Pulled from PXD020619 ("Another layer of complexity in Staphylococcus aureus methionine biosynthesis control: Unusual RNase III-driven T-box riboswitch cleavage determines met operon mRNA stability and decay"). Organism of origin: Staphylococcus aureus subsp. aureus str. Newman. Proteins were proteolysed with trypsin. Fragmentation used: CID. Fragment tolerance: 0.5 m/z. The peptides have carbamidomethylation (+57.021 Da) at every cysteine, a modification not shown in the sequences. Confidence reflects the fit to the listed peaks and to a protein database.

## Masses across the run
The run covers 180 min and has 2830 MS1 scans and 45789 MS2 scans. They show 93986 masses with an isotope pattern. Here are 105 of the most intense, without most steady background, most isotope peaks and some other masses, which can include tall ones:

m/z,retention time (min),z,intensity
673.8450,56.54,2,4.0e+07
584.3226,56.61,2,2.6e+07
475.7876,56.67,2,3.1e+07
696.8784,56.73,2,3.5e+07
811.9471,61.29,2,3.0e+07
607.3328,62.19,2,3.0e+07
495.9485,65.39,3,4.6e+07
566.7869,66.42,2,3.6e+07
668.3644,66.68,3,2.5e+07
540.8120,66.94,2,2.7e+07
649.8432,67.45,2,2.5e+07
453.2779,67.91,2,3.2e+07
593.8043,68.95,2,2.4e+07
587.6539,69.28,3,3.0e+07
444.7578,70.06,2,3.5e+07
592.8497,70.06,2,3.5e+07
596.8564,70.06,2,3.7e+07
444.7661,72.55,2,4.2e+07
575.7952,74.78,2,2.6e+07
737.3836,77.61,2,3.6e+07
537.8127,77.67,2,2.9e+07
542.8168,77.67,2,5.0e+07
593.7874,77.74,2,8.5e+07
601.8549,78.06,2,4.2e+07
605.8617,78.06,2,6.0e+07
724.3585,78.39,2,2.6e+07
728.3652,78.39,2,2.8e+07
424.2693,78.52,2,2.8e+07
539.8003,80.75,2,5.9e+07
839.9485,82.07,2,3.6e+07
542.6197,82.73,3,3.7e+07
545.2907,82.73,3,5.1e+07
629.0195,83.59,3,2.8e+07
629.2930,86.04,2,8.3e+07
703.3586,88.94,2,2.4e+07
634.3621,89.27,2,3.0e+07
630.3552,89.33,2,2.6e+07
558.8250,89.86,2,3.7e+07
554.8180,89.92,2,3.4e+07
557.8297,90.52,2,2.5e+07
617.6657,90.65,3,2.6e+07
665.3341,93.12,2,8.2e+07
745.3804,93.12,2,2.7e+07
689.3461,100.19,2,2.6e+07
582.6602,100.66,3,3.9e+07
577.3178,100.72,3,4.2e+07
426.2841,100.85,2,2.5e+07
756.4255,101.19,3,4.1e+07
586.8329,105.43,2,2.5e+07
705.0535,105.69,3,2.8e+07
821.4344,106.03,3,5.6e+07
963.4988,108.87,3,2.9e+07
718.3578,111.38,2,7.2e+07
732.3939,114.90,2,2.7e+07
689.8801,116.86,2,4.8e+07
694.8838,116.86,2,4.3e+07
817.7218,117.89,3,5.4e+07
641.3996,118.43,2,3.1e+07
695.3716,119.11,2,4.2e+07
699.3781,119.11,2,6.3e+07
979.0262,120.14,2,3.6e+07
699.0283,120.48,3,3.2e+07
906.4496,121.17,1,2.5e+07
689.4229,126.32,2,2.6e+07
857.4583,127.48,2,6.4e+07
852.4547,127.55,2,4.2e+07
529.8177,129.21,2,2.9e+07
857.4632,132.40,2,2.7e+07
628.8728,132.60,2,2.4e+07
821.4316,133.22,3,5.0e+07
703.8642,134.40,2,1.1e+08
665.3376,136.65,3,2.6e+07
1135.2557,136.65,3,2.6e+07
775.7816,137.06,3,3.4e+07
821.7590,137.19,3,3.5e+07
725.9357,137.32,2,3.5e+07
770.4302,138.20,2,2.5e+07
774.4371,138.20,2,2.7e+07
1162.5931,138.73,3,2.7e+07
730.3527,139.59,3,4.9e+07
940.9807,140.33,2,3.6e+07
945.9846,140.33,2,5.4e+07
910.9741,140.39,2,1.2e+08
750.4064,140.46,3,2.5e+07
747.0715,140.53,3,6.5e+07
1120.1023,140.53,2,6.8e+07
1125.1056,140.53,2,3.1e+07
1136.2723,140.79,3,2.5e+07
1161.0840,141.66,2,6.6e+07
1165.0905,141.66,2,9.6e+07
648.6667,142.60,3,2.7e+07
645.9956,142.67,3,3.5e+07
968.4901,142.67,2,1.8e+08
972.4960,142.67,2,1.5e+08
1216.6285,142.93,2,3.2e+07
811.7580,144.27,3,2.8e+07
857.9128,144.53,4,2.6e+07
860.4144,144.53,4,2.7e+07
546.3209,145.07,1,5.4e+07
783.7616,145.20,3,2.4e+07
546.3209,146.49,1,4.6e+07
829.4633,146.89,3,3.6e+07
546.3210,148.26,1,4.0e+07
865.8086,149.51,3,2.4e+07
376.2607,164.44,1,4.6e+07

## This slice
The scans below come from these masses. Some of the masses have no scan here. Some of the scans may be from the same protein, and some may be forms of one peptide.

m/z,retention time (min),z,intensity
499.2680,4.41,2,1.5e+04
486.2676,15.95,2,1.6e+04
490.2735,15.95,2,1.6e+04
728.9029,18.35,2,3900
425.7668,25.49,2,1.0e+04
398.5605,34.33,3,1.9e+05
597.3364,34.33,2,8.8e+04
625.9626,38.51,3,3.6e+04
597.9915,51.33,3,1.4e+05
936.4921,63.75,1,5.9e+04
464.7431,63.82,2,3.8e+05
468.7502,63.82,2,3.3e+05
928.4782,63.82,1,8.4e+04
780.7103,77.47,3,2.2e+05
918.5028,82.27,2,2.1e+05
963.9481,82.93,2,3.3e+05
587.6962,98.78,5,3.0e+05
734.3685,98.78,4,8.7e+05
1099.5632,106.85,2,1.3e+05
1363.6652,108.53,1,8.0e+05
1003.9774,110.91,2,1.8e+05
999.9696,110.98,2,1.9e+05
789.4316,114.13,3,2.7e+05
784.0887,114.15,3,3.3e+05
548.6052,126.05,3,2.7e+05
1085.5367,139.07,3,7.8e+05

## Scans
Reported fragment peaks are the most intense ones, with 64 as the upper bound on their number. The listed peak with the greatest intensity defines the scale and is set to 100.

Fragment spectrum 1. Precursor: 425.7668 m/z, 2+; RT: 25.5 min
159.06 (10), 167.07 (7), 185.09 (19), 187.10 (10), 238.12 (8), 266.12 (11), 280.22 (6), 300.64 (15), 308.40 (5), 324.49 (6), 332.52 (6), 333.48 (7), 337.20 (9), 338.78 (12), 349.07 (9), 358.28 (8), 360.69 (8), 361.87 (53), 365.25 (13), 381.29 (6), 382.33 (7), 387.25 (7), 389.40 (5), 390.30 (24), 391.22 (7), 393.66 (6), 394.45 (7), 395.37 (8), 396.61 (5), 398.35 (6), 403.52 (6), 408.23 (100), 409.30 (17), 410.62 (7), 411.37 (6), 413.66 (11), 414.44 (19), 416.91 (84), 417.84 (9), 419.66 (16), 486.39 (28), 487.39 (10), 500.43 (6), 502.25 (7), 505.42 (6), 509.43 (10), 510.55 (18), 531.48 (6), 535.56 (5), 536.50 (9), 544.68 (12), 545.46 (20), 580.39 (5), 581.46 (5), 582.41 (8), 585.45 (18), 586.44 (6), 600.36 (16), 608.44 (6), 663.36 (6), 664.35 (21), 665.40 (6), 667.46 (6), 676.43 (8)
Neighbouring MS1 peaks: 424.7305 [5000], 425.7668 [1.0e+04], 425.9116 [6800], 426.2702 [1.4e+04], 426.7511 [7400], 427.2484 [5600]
First choice: AGHVVVIR (confident, 99%)
From: Dihydroxy-acid dehydratase (ilvD, A6QIQ0)
Identified fragments: 238.12 a(3) | 266.12 b(3) | 361.87 y(6)^2 | 365.25 b(4) | 387.25 y(3) | 390.30 y(7)^2 | 416.91 precursor-H2O^2 | 486.39 y(4) | 487.39 y(4)+i | 545.46 b(6)-H2O | 585.45 y(5) | 586.44 y(5)+i | 676.43 b(7)

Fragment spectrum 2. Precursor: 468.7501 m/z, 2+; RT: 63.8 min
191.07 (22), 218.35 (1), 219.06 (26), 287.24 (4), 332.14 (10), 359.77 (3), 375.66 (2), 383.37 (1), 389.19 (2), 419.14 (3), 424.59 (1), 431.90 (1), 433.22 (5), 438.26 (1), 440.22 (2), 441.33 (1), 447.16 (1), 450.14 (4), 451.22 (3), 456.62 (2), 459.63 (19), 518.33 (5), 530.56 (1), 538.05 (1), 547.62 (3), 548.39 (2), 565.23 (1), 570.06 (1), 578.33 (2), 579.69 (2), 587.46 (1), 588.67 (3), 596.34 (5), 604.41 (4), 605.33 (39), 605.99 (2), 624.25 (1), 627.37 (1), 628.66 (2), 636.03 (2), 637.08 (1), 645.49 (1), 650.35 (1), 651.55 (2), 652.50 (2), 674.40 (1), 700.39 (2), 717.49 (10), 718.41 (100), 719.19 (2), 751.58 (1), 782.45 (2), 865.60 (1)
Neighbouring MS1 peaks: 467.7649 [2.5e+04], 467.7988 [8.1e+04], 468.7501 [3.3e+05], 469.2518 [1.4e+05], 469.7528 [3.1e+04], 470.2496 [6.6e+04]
First choice: AFLSEYAK[Label:13C(6)15N(2)] (confident, 99%)
From: Mannitol-1-phosphate 5-dehydrogenase (mtlD, A6QJ00)
Identified fragments: 191.07 a(2) | 219.06 b(2) | 332.14 b(3) | 359.77 y(6)^2 | 419.14 b(4) | 433.22 y(7)^2 | 459.63 precursor-H2O^2 | 518.33 y(4) | 605.33 y(5) | 700.39 y(6)-H2O | 718.41 y(6)

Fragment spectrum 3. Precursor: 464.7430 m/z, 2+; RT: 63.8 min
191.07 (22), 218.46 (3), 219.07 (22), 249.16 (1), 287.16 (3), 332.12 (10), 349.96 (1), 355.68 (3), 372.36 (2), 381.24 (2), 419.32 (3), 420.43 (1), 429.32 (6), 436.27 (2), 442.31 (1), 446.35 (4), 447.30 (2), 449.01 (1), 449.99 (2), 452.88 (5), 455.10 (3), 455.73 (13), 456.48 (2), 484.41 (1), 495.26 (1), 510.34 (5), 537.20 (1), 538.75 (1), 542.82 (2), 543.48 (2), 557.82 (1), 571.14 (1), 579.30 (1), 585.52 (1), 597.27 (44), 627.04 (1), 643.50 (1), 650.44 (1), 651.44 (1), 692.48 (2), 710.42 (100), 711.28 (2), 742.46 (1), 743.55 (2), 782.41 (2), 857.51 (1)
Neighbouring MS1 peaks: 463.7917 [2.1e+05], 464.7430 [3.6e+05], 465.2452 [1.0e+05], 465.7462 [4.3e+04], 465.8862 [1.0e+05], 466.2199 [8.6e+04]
Relative to scan 2, this peptide measures about 8.01 Da lighter. Shared peaks include that scan's b(2), b(3) and b(4). Shifted by that mass, divided by the ion's charge: scan 2's y(4) to 510.34, y(5) to 597.27, y(6) to 710.42, y(6)^2 to 355.68, y(7)^2 to 429.32.
First choice: AFLSEYAK (confident, 99%)
From: Mannitol-1-phosphate 5-dehydrogenase (mtlD, A6QJ00)
Identified fragments: 191.07 a(2) | 219.07 b(2) | 332.12 b(3) | 355.68 y(6)^2 | 419.32 b(4) | 420.43 b(4)+i | 429.32 y(7)^2 | 455.73 precursor-H2O^2 | 510.34 y(4) | 597.27 y(5) | 710.42 y(6)

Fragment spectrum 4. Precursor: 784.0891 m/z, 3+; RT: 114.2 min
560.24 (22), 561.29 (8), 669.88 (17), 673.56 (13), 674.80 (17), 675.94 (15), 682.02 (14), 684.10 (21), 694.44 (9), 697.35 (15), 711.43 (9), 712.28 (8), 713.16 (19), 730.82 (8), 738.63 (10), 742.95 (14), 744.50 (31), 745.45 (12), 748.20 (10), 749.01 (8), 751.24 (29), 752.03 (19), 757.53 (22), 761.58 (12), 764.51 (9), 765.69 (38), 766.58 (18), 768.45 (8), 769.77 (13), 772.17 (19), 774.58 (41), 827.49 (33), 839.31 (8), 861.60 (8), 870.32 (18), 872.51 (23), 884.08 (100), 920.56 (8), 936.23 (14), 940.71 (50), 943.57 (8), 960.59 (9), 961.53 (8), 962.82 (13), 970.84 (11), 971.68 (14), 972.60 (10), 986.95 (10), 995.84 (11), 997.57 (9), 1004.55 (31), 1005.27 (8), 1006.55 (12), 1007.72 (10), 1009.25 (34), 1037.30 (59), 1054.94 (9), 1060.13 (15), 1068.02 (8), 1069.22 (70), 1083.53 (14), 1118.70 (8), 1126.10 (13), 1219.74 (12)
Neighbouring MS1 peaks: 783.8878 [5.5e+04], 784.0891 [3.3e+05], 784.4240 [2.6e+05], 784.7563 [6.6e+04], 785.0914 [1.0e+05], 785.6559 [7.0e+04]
First choice: VNEQIIDISGPLKGEIEVPGDK (confident, 99%)
From: 3-phosphoshikimate 1-carboxyvinyltransferase (aroA, A6QH15)
Identified fragments: 669.88 y(13)^2 | 697.35 b(6) | 757.53 y(7) | 827.49 y(16)^2 | 884.08 y(17)^2 | 940.71 y(18)^2 | 943.57 y(9) | 1004.55 y(19)^2 | 1069.22 y(20)^2 | 1126.10 y(21)^2

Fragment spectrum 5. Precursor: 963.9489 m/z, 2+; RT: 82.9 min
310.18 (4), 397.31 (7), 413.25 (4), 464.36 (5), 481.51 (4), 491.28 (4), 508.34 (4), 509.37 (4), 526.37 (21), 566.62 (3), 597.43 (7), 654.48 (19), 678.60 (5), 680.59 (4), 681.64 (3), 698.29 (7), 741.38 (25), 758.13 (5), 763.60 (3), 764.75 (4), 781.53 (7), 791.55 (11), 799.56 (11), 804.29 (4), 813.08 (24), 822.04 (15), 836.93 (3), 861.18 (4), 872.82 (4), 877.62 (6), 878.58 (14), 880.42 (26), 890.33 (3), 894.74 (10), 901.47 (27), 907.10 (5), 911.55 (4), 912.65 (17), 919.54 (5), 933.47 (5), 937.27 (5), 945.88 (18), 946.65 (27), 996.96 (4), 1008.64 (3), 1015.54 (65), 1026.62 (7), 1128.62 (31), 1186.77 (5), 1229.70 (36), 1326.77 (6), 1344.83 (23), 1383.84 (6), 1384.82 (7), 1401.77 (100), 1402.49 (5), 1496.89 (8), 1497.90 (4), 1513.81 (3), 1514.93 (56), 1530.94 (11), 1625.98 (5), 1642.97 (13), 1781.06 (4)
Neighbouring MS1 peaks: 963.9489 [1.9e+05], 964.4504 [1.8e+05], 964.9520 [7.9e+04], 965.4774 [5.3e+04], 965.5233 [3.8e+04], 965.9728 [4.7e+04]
First choice: NGLQLGDTLNCSGAESYK (confident, 99%)
From: Catabolite control protein A (ccpA, P67655)
Identified fragments: 310.18 y(2) | 397.31 y(3) | 413.25 b(4) | 526.37 y(4) or b(5) | 597.43 y(5) | 654.48 y(6) | 680.59 b(7)-H2O | 741.38 y(7) | 758.13 y(14)^2 | 781.53 b(8)-H2O | 799.56 b(8) | 813.08 y(15)-H2O^2 | 822.04 y(15)^2 | 878.58 y(16)^2 | 894.74 b(9)-H2O | 901.47 y(8) | 907.10 y(17)^2 | 912.65 b(9) | 1008.64 b(10)-H2O | 1015.54 y(9) | 1026.62 b(10) | 1128.62 y(10) | 1186.77 b(11) | 1229.70 y(11) | 1326.77 y(12)-H2O | 1344.83 y(12) | 1401.77 y(13) | 1496.89 y(14)-H2O | 1497.90 y(14)-H2O+i | 1513.81 b(15)-NH3 | 1514.93 y(14) | 1530.94 b(15) | 1642.97 y(15)

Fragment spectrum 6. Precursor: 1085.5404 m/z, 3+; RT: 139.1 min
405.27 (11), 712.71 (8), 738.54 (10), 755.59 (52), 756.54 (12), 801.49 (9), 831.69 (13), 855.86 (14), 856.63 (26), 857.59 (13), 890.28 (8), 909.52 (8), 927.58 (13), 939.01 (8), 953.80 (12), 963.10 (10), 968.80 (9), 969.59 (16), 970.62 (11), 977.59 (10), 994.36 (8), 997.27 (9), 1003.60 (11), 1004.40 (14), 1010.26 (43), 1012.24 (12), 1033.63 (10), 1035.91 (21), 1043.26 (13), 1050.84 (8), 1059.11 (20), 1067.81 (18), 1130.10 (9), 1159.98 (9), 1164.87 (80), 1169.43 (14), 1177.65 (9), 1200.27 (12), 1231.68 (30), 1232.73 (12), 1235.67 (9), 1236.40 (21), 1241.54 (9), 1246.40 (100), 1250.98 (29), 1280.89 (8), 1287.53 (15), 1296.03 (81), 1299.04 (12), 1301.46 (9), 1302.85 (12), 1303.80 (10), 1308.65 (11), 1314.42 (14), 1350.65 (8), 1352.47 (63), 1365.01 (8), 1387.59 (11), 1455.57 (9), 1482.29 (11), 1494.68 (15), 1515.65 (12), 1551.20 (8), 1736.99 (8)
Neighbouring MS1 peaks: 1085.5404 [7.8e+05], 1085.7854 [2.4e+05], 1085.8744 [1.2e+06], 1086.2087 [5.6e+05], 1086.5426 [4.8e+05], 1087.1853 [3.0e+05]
First choice: EYSTAIVYPDR[Label:13C(6)15N(4)]ENIYQAFDLTPFENIK[Label:13C(6)15N(2)] (confident, 99%)
From: Uracil-DNA glycosylase (ung, A6QEN4)
Identified fragments: 755.59 y(6) | 756.54 y(6)+i | 831.69 b(14)^2 | 856.63 y(7) | 857.59 y(7)+i | 909.52 b(8)-H2O | 927.58 b(8) | 969.59 y(8) | 970.62 y(8)+i | 1003.60 b(17)-H2O^2 | 1164.87 y(19)^2 | 1200.27 b(20)^2 | 1231.68 y(10) | 1232.73 y(10)+i | 1246.40 y(20)^2 | 1250.98 b(21)^2 | 1296.03 y(21)^2 | 1302.85 y(11) | 1303.80 y(11)+i | 1352.47 y(22)^2 | 1494.68 b(25)^2 | 1551.20 b(26)^2

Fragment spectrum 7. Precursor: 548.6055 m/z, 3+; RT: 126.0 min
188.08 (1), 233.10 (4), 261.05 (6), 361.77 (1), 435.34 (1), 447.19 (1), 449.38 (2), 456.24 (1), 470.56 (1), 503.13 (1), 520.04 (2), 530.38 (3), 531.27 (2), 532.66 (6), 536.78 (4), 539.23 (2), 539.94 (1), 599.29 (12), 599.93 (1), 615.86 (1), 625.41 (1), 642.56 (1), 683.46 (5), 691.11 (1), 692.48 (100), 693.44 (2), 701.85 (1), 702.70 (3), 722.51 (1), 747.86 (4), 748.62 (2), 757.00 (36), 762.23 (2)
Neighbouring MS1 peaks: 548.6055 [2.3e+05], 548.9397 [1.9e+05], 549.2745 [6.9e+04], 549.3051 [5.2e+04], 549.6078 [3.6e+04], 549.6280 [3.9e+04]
First choice: MEWSQIFHDITTK[Label:13C(6)15N(2)] (confident, 99%)
From: Uracil-DNA glycosylase (ung, A6QEN4)
Identified fragments: 233.10 a(2) | 261.05 b(2) | 530.38 b(8)^2 | 599.29 y(10)^2 | 683.46 y(11)-H2O^2 | 692.48 y(11)^2 | 747.86 y(12)-H2O^2 | 757.00 y(12)^2

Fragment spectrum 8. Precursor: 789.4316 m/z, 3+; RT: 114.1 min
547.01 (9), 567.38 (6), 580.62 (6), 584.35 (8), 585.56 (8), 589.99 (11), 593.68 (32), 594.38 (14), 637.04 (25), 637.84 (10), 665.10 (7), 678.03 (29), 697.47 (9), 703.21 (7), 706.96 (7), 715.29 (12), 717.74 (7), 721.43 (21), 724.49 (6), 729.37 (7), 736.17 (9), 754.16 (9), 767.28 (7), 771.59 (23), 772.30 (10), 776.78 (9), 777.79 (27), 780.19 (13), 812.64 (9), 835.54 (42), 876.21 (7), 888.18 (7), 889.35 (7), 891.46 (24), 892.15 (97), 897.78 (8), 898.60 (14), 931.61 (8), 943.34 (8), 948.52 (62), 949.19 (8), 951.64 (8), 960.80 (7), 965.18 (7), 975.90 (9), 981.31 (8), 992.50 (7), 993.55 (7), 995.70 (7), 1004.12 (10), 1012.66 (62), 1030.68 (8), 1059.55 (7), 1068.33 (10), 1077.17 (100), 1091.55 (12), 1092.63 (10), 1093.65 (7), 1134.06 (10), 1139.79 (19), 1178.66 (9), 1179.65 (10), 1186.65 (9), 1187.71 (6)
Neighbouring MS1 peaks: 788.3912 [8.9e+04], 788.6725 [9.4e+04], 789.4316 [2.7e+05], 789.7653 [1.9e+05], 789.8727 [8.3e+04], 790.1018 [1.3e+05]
Relative to scan 4, this peptide measures about 16.03 Da heavier. Shared peaks include that scan's b(6). Moved by the same mass, divided by the ion's charge: scan 4's y(13)^2 to 678.03, y(16)^2 to 835.54, y(17)^2 to 892.15, y(18)^2 to 948.52, y(20)^2 to 1077.17.
First choice: VNEQIIDISGPLK[Label:13C(6)15N(2)]GEIEVPGDK[Label:13C(6)15N(2)] (fairly confident, 90%)
From: 3-phosphoshikimate 1-carboxyvinyltransferase (aroA, A6QH15)
Identified fragments: 567.38 b(5)-NH3 | 584.35 b(5) | 678.03 y(13)^2 | 697.47 b(6) | 721.43 y(14)^2 | 777.79 y(15)^2 | 835.54 y(16)^2 | 892.15 y(17)^2 | 948.52 y(18)^2 | 951.64 y(9) | 1012.66 y(19)^2 or b(9) | 1077.17 y(20)^2 | 1134.06 y(21)^2

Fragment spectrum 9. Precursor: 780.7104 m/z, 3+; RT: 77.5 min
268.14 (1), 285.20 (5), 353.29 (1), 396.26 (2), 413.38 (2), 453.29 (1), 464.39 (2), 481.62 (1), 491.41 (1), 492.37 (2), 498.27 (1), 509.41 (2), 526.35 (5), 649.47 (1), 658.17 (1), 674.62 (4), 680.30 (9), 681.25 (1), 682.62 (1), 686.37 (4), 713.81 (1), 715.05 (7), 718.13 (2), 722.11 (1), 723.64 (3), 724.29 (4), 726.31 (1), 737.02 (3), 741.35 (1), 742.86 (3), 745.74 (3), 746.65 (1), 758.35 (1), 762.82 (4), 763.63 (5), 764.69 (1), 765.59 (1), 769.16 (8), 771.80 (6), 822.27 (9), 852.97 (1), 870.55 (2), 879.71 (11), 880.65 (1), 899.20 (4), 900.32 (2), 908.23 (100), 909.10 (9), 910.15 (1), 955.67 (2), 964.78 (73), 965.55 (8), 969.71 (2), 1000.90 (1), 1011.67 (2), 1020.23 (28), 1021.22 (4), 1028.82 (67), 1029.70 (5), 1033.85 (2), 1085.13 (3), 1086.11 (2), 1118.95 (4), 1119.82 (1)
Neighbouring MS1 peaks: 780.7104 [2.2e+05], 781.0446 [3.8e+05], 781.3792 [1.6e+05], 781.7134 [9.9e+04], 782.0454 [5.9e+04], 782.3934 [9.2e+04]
Against scan 5, the neutral mass is about 413.23 Da heavier. Moved by the same mass, divided by the ion's charge: scan 5's y(14)^2 to 964.78 (y(18)^2 here), y(15)^2 to 1028.82 (y(19)^2 here), y(16)^2 to 1085.13 (y(20)^2 here).
First choice: NGLQLGDTLNCSGAESYKEGVK (fairly confident, 90%)
From: Catabolite control protein A (ccpA, P67655)
Identified fragments: 396.26 b(4)-NH3 | 509.41 b(5)-NH3 | 526.35 b(5) | 680.30 b(7)-H2O or y(19)-H2O^3 | 715.05 y(13)^2 | 742.86 y(21)^3 | 822.27 y(15)^2 | 879.71 y(16)^2 | 908.23 y(17)^2 | 964.78 y(18)^2 | 1028.82 y(19)^2 | 1085.13 y(20)^2

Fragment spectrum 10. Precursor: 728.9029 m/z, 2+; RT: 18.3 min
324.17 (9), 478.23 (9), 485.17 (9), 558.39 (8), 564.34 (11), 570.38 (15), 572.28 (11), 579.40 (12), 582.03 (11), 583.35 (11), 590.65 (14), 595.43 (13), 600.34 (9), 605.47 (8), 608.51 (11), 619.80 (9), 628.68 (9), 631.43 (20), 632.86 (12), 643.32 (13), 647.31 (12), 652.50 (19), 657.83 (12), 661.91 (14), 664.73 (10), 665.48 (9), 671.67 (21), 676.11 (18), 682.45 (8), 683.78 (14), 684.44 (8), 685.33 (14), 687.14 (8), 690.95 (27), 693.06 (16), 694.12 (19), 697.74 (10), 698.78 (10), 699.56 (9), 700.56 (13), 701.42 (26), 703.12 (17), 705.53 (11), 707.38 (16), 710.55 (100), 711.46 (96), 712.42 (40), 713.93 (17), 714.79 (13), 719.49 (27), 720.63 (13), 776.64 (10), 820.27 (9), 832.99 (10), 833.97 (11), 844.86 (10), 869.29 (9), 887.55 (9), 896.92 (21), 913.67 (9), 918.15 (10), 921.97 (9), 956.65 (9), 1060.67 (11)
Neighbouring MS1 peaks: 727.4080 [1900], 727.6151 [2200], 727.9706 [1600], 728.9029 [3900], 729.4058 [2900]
First choice: TLR[Label:13C(6)15N(4)]ENNEGK[Label:13C(6)15N(2)]EIK[Label:13C(6)15N(2)] (tentative, 50%)
From: Dihydroxy-acid dehydratase (ilvD, A6QIQ0), if the peptide is right
Identified fragments: 719.49 y(6) | 720.63 y(6)+i | 1060.67 b(9)

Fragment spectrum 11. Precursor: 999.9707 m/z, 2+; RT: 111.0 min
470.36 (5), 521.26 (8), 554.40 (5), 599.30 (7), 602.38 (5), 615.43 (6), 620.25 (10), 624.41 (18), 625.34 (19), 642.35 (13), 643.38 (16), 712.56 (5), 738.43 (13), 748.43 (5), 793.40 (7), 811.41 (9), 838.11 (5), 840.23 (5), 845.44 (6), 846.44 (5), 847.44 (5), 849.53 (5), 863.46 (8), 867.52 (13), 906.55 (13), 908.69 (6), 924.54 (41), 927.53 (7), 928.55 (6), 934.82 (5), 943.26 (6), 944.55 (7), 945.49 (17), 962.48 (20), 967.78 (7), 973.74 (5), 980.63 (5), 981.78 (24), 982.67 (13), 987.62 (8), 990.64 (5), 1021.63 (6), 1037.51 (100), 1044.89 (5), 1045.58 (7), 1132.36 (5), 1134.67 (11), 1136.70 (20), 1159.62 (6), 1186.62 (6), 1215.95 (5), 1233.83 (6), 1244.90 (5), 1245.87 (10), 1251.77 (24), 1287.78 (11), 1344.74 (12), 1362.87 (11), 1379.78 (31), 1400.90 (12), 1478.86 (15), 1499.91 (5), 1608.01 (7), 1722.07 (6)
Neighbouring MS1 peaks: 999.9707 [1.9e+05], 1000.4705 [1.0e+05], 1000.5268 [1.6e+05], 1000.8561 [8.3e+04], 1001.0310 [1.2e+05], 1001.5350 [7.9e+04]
First choice: NYNEVQDVGLESEDFLK (confident, 99%)
From: Uncharacterized protein (NWMN_1499, A0A0H3K8U2)
Identified fragments: 521.26 b(4) | 602.38 b(5)-H2O | 620.25 b(5) | 738.43 y(6) | 748.43 b(6) | 845.44 b(7)-H2O | 849.53 y(7)-H2O | 863.46 b(7) | 867.52 y(7) | 943.26 y(16)^2 | 944.55 b(8)-H2O | 945.49 b(8)-NH3 | 962.48 b(8) | 980.63 y(8) | 1037.51 y(9) | 1136.70 y(10) | 1251.77 y(11) | 1379.78 y(12) | 1478.86 y(13) | 1608.01 y(14)

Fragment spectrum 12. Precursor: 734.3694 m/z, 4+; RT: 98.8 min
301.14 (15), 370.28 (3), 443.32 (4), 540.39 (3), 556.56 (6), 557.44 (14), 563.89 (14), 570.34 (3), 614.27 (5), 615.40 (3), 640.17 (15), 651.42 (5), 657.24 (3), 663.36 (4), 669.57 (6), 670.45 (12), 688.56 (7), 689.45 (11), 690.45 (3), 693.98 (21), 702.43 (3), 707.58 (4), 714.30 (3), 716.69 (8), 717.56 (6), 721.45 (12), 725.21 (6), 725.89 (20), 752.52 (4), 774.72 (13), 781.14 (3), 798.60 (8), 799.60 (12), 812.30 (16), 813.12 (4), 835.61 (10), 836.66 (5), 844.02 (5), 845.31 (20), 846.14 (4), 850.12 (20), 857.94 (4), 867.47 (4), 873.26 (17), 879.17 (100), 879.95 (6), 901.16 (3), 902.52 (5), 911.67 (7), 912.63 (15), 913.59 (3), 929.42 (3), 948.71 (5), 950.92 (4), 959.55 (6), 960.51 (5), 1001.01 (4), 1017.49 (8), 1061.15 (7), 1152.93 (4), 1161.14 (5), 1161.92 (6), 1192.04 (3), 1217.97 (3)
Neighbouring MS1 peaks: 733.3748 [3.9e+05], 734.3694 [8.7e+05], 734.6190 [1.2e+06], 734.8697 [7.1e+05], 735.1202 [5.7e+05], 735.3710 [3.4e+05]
First choice: YHSIISNSDNDPEKEKEIFNNLLSK (confident, 99%)
From: Catabolite control protein A (ccpA, P67655)
Identified fragments: 301.14 b(2) | 370.28 b(3)-H2O | 557.44 y(5)-NH3 or b(10)-H2O^2 | 563.89 y(14)^3 | 640.17 y(16)^3 | 670.45 y(6)-H2O | 688.56 y(6) | 774.72 y(20)^3 | 812.30 y(21)^3 | 835.61 y(7) | 836.66 y(7)+i | 845.31 y(14)^2 | 850.12 y(22)^3 | 879.17 y(23)^3 | 948.71 y(8) | 959.55 y(16)^2 | 1017.49 b(9) | 1161.14 y(20)^2

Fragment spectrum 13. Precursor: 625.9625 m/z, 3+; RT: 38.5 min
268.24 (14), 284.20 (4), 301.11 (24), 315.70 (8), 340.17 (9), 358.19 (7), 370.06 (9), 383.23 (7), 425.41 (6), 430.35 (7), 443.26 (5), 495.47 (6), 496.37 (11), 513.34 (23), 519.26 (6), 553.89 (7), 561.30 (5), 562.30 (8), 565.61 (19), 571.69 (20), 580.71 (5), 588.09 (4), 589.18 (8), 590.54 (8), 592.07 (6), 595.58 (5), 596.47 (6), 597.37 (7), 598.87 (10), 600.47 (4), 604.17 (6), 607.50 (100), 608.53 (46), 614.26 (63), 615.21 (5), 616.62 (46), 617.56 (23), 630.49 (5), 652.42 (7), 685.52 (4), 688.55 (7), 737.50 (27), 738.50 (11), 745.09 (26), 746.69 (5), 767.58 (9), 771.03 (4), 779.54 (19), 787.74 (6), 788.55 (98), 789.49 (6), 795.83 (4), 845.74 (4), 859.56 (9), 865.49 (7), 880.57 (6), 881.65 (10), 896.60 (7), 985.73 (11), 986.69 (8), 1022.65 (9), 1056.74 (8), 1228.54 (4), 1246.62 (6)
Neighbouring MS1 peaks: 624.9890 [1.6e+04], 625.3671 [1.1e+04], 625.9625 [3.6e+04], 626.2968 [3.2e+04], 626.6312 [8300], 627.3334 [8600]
Relative to scan 12, the neutral mass is about 1058.58 Da lighter. The peaks in common include scan 12's b(2). Moved by the same mass, divided by the ion's charge: that scan's y(14)^2 to 315.70 (y(5)^2 here), y(16)^2 to 430.35 (y(7)^2 here).
First choice: YHSIISNSDNDPEKEK (confident, 99%)
From: Catabolite control protein A (ccpA, P67655)
Identified fragments: 301.11 b(2) | 315.70 y(5)^2 | 370.06 b(3)-H2O | 430.35 y(7)^2 | 614.26 b(5) | 615.21 b(5)+i | 630.49 y(5) | 688.55 y(12)^2 | 745.09 y(13)^2 or y(6) | 779.54 y(14)-H2O^2 | 788.55 y(14)^2 | 859.56 y(7) | 865.49 b(15)^2 | 1228.54 b(11)-H2O | 1246.62 b(11)

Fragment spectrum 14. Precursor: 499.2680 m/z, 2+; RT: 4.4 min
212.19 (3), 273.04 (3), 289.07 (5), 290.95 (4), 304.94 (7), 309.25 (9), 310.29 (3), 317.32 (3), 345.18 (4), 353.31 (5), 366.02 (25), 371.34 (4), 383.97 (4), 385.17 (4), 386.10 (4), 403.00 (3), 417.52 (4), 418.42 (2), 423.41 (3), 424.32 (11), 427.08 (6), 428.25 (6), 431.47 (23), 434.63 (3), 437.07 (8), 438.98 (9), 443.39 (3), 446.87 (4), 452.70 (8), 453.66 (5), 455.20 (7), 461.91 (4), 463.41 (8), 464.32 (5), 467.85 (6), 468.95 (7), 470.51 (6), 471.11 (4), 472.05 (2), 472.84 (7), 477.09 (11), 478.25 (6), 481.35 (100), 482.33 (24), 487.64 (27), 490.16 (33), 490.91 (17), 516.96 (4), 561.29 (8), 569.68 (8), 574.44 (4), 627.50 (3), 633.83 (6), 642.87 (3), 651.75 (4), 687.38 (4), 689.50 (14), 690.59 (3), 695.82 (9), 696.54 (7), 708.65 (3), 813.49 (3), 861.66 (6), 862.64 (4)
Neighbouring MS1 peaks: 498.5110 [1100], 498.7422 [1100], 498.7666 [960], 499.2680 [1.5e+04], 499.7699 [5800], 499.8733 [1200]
First choice: K[Label:13C(6)15N(2)]GDHQAPAR[Label:13C(6)15N(4)] (confident, 98%)
From: Dihydroxy-acid dehydratase (ilvD, A6QIQ0)
Identified fragments: 309.25 b(3) | 353.31 y(3) | 424.32 y(4) | 431.47 y(8)^2 | 490.16 precursor-H2O^2 | 574.44 b(5) | 689.50 y(6) | 690.59 y(6)+i | 813.49 b(8)

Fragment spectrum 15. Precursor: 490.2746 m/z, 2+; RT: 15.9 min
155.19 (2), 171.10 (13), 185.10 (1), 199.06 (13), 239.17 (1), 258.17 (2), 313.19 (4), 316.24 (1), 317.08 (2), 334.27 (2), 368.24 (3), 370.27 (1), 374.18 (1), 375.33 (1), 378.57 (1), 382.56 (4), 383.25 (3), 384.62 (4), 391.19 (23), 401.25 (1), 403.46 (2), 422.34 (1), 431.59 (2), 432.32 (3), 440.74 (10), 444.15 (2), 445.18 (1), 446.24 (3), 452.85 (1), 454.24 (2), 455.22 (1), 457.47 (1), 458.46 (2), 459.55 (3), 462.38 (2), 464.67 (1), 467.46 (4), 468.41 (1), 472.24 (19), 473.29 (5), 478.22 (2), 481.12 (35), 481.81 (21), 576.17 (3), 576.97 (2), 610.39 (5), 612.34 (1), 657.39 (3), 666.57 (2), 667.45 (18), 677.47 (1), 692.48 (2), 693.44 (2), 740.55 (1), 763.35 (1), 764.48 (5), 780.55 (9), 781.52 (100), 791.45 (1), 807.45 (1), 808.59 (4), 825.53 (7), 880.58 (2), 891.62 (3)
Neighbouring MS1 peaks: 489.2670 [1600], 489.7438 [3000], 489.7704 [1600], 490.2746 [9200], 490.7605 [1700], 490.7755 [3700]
First choice: VVNGNQNVK[Label:13C(6)15N(2)] (confident, 99%)
From: Catabolite control protein A (ccpA, P67655)
Identified fragments: 155.19 y(1) | 171.10 a(2) | 199.06 b(2) | 313.19 b(3) | 334.27 y(6)^2 | 368.24 y(3) | 391.19 y(7)^2 | 440.74 y(8)^2 | 481.12 precursor-H2O^2 | 610.39 y(5) | 667.45 y(6) | 764.48 y(7)-NH3 | 781.52 y(7) | 808.59 b(8)-NH3 | 825.53 b(8)

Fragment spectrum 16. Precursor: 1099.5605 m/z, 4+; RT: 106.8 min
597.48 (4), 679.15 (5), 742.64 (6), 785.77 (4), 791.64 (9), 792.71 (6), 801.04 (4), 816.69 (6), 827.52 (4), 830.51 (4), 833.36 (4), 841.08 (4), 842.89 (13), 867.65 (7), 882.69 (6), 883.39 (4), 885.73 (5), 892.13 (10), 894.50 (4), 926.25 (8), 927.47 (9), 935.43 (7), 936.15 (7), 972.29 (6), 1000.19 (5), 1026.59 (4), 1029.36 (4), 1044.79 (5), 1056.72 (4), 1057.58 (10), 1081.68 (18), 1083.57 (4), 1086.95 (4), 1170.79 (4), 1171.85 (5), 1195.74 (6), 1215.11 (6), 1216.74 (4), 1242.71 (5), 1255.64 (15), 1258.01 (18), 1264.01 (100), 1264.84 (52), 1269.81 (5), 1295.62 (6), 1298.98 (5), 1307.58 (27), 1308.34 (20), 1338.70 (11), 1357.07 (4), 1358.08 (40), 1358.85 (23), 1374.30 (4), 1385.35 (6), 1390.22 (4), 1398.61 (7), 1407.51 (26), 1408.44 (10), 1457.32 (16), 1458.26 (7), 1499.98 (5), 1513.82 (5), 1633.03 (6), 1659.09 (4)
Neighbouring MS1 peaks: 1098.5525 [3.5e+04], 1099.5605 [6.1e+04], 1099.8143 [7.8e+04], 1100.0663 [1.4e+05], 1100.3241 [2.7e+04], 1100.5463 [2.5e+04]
First choice: LLGVEIKEDDEKLVVTSPGYQSFNTPHQ[Deamidated]VLYTGNSGTTTR (doubtful, 35%); else LLGVEIKEDDEKLVVTSPGYQSFN[Deamidated]TPHQVLYTGNSGTTTR (doubtful, 25%); else LLGVEIKEDDEKLVVTSPGYQSFNTPHQVLYTGNSGTTTR as its M+1 isotope (doubtful, 25%); else LLGVEIKEDDEKLVVTSPGYQ[Deamidated]SFNTPHQVLYTGNSGTTTR (doubtful, 10%)
From: 3-phosphoshikimate 1-carboxyvinyltransferase (aroA, A6QH15)
Identified fragments (best match): 791.64 b(14)^2 | 841.08 b(15)^2 | 894.50 y(9) | 926.25 b(17)-H2O^2 | 1057.58 y(10) | 1258.01 y(34)^3 | 1264.01 y(23)^2 | 1269.81 y(12) | 1307.58 y(24)^2 | 1338.70 y(36)^3 | 1358.08 y(25)^2 | 1398.61 y(13) | 1407.51 y(26)^2 | 1457.32 y(27)^2 | 1513.82 y(28)^2

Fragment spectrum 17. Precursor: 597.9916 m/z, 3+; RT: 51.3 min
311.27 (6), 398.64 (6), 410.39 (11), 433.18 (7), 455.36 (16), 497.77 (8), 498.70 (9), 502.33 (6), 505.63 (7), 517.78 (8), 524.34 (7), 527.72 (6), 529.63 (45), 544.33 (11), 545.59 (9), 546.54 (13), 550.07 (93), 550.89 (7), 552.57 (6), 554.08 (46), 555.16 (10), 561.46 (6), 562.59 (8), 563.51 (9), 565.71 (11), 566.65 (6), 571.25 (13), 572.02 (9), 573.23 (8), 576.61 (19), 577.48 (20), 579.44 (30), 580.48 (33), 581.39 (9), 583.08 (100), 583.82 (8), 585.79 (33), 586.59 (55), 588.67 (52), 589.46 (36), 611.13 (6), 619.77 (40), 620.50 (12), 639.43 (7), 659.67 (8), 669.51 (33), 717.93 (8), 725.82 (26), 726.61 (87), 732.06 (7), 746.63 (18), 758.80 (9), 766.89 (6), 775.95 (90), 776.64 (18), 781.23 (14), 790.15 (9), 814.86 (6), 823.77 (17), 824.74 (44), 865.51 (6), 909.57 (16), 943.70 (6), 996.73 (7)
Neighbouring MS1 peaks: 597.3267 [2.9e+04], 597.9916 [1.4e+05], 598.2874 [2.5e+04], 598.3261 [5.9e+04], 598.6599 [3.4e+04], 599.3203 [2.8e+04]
First choice: no reliable match

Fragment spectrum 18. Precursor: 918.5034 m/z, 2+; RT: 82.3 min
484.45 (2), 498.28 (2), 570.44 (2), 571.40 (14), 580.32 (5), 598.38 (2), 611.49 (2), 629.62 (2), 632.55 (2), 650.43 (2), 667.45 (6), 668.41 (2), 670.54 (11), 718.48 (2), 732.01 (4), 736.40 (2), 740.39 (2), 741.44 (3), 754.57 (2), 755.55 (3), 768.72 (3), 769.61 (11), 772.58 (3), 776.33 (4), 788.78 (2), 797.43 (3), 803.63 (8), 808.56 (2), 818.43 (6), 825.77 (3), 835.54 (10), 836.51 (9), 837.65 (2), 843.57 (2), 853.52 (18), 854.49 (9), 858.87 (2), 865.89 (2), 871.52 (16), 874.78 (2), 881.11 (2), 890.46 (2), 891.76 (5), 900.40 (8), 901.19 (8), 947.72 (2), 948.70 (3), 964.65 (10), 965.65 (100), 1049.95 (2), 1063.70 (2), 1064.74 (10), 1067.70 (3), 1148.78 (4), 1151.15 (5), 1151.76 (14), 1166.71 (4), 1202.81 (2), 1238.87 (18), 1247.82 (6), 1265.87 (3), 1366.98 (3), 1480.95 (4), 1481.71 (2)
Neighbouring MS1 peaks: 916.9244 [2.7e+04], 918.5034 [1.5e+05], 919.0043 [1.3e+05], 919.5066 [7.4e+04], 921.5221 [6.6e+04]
First choice: ELINQSSVPVVVSGTNGK[Label:13C(6)15N(2)] (confident, 99%)
From: Catabolite control protein A (ccpA, P67655)
Identified fragments: 571.40 y(6) | 580.32 b(5)-H2O | 598.38 b(5) | 667.45 b(6)-H2O | 670.54 y(7) | 732.01 y(15)-H2O^2 | 755.55 b(7)-NH3 | 769.61 y(8) | 772.58 b(7) | 853.52 b(8)-H2O | 871.52 b(8) | 948.70 y(10)-NH3 | 965.65 y(10) | 1064.74 y(11) | 1067.70 b(10) | 1148.78 b(11)-H2O | 1151.76 y(12) | 1166.71 b(11) | 1238.87 y(13) | 1247.82 b(12)-H2O | 1265.87 b(12) | 1366.98 y(14) | 1480.95 y(15)

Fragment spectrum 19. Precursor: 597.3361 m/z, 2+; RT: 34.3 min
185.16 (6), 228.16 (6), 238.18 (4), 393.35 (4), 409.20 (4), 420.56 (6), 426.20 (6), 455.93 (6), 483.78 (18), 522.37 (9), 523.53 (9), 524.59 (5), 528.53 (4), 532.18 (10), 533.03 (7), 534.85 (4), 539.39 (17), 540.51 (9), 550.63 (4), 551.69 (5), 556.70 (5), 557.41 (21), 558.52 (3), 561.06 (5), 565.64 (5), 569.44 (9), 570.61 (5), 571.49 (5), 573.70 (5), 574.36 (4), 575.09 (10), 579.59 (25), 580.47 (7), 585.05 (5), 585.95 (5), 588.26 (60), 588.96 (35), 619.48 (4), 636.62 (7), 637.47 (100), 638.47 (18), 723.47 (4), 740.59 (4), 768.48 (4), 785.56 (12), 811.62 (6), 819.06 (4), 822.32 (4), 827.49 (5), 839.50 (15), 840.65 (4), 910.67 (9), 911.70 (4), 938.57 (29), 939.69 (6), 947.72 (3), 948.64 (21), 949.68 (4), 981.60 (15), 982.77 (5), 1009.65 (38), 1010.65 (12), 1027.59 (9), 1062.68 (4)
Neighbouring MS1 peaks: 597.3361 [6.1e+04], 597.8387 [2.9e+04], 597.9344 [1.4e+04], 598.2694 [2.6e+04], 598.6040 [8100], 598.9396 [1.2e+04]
First choice: LNYR[Label:13C(6)15N(4)]PNAVAR[Label:13C(6)15N(4)] (confident, 99%)
From: Catabolite control protein A (ccpA, P67655)
Identified fragments: 185.16 y(1) | 228.16 b(2) | 238.18 y(2)-H2O | 483.78 y(8)^2 | 522.37 y(5)-H2O | 539.39 b(4)-H2O | 557.41 b(4) | 558.52 b(4)+i | 588.26 precursor-H2O^2 | 619.48 y(6)-H2O | 637.47 y(6) | 638.47 y(6)+i | 768.48 b(6) | 785.56 y(7)-H2O | 839.50 b(7) | 840.65 b(7)+i | 938.57 b(8) | 939.69 b(8)+i | 948.64 y(8)-H2O | 981.60 a(9) | 1009.65 b(9) | 1010.65 b(9)+i | 1062.68 y(9)-H2O

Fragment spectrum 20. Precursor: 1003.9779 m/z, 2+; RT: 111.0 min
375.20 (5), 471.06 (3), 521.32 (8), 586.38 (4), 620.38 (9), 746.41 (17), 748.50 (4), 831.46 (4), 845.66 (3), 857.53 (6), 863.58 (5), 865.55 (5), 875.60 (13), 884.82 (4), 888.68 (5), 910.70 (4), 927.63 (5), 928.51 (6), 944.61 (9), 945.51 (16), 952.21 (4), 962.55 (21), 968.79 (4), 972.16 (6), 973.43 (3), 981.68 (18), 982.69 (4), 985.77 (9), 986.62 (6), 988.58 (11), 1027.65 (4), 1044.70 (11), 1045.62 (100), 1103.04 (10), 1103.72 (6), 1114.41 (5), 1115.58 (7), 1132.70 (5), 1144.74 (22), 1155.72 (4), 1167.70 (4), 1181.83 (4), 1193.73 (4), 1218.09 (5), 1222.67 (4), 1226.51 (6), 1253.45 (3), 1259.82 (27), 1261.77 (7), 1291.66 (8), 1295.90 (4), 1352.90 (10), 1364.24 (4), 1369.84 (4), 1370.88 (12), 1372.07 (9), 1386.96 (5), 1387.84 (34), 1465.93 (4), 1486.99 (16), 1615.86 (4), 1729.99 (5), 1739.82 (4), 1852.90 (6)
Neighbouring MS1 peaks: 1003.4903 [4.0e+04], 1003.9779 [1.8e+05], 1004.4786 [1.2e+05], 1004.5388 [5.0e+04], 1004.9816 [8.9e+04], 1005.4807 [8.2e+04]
Against scan 11, the neutral mass is about 8.01 Da heavier. Shared peaks include that scan's b(4), b(5), b(6), b(7) and b(8). Shifted by that mass: that scan's y(6) to 746.41, y(7) to 875.60, y(8) to 988.58, y(9) to 1045.62, y(10) to 1144.74.
First choice: NYNEVQDVGLESEDFLK[Label:13C(6)15N(2)] (confident, 99%)
From: Uncharacterized protein (NWMN_1499, A0A0H3K8U2)
Identified fragments: 375.20 b(3)-NH3 | 521.32 b(4) | 620.38 b(5) | 746.41 y(6) | 748.50 b(6) | 857.53 y(7)-H2O | 863.58 b(7) | 865.55 y(15)^2 | 875.60 y(7) | 944.61 b(8)-H2O | 945.51 b(8)-NH3 | 962.55 b(8) | 988.58 y(8) | 1027.65 y(9)-H2O | 1045.62 y(9) | 1115.58 b(10)-NH3 | 1132.70 b(10) | 1144.74 y(10) | 1259.82 y(11) | 1261.77 b(11) | 1369.84 y(12)-H2O | 1370.88 y(12)-NH3 | 1372.07 y(12)-NH3+i | 1387.84 y(12) | 1486.99 y(13) | 1615.86 y(14) | 1729.99 y(15) | 1739.82 b(15) | 1852.90 b(16)

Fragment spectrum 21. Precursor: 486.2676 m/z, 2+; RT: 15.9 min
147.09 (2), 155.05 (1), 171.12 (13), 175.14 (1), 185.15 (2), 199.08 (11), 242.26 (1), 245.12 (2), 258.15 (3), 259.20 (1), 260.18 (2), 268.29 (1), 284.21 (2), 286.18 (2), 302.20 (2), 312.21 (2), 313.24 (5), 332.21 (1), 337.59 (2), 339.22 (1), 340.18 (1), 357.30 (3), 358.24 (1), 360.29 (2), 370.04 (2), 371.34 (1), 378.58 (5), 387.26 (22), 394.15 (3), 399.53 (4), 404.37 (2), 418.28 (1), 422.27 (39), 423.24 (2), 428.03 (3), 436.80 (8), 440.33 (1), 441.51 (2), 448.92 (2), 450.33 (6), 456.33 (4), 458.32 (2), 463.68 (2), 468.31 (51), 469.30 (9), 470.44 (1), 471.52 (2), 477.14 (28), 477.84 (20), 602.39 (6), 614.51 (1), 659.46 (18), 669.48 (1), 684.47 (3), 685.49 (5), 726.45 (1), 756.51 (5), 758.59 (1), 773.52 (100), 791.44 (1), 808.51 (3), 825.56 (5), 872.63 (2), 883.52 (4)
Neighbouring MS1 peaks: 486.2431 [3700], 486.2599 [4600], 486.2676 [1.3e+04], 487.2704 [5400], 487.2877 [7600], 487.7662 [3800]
Compared with scan 15, this peptide measures about 8.01 Da lighter. Shared peaks include scan 15's b(2), b(3) and b(8). Shifted by that mass, divided by the ion's charge: that scan's y(3) to 360.29, y(5) to 602.39, y(6) to 659.46, y(7) to 773.52, y(7)^2 to 387.26.
First choice: VVNGNQNVK (confident, 99%)
From: Catabolite control protein A (ccpA, P67655)
Identified fragments: 171.12 a(2) | 199.08 b(2) | 313.24 b(3) | 360.29 y(3) | 387.26 y(7)^2 | 436.80 y(8)^2 | 456.33 a(5) | 477.14 precursor-H2O^2 | 602.39 y(5) | 659.46 y(6) | 756.51 y(7)-NH3 | 773.52 y(7) | 808.51 b(8)-NH3 | 825.56 b(8) | 872.63 y(8)

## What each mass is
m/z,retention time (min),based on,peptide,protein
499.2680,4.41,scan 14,K[Label:13C(6)15N(2)]GDHQAPAR[Label:13C(6)15N(4)],ilvD
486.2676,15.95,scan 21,VVNGNQNVK,ccpA
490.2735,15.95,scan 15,VVNGNQNVK[Label:13C(6)15N(2)],ccpA
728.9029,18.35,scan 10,TLR[Label:13C(6)15N(4)]ENNEGK[Label:13C(6)15N(2)]EIK[Label:13C(6)15N(2)] (uncertain),"ilvD, if the peptide is right"
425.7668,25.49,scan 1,AGHVVVIR,ilvD
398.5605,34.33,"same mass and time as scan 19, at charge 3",LNYR[Label:13C(6)15N(4)]PNAVAR[Label:13C(6)15N(4)],ccpA
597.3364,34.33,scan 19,LNYR[Label:13C(6)15N(4)]PNAVAR[Label:13C(6)15N(4)],ccpA
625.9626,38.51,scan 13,YHSIISNSDNDPEKEK,ccpA
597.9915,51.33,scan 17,no label,-
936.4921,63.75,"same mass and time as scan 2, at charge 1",AFLSEYAK[Label:13C(6)15N(2)],mtlD
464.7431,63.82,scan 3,AFLSEYAK,mtlD
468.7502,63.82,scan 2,AFLSEYAK[Label:13C(6)15N(2)],mtlD
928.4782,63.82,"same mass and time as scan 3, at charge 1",AFLSEYAK,mtlD
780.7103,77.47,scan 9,NGLQLGDTLNCSGAESYKEGVK,ccpA
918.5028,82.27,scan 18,ELINQSSVPVVVSGTNGK[Label:13C(6)15N(2)],ccpA
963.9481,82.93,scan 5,NGLQLGDTLNCSGAESYK,ccpA
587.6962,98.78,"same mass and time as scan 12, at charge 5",YHSIISNSDNDPEKEKEIFNNLLSK,ccpA
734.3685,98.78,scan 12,YHSIISNSDNDPEKEKEIFNNLLSK,ccpA
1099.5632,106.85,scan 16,LLGVEIKEDDEKLVVTSPGYQSFNTPHQ[Deamidated]VLYTGNSGTTTR (modification uncertain),aroA
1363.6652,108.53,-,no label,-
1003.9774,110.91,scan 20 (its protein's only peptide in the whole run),NYNEVQDVGLESEDFLK[Label:13C(6)15N(2)],Uncharacterized protein (A0A0H3K8U2) (rests on one peptide)
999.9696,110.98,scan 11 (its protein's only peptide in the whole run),NYNEVQDVGLESEDFLK,Uncharacterized protein (A0A0H3K8U2) (rests on one peptide)
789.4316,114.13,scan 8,VNEQIIDISGPLK[Label:13C(6)15N(2)]GEIEVPGDK[Label:13C(6)15N(2)],aroA
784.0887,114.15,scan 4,VNEQIIDISGPLKGEIEVPGDK,aroA
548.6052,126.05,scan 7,MEWSQIFHDITTK[Label:13C(6)15N(2)],ung
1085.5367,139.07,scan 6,EYSTAIVYPDR[Label:13C(6)15N(4)]ENIYQAFDLTPFENIK[Label:13C(6)15N(2)],ung

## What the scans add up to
- Scans 1 and 14: 2 peptides of Dihydroxy-acid dehydratase (ilvD, A6QIQ0). These scans cover residues 8-16 and 427-434 of its 562 residues. Scan 10 may belong here too.
- Scans 4, 8 and 16: 2 peptides of 3-phosphoshikimate 1-carboxyvinyltransferase (aroA, A6QH15). These scans cover residues 2-23 and 60-99 of its 432 residues.
- Scans 5, 9, 12, 13, 15, 18, 19 and 21: 7 peptides of Catabolite control protein A (ccpA, P67655). These scans cover residues 22-30, 44-53, 91-115, 133-150 and 206-227 of its 329 residues.
- Scans 6 and 7: 2 peptides of Uracil-DNA glycosylase (ung, A6QEN4). These scans cover residues 1-13 and 26-52 of its 218 residues.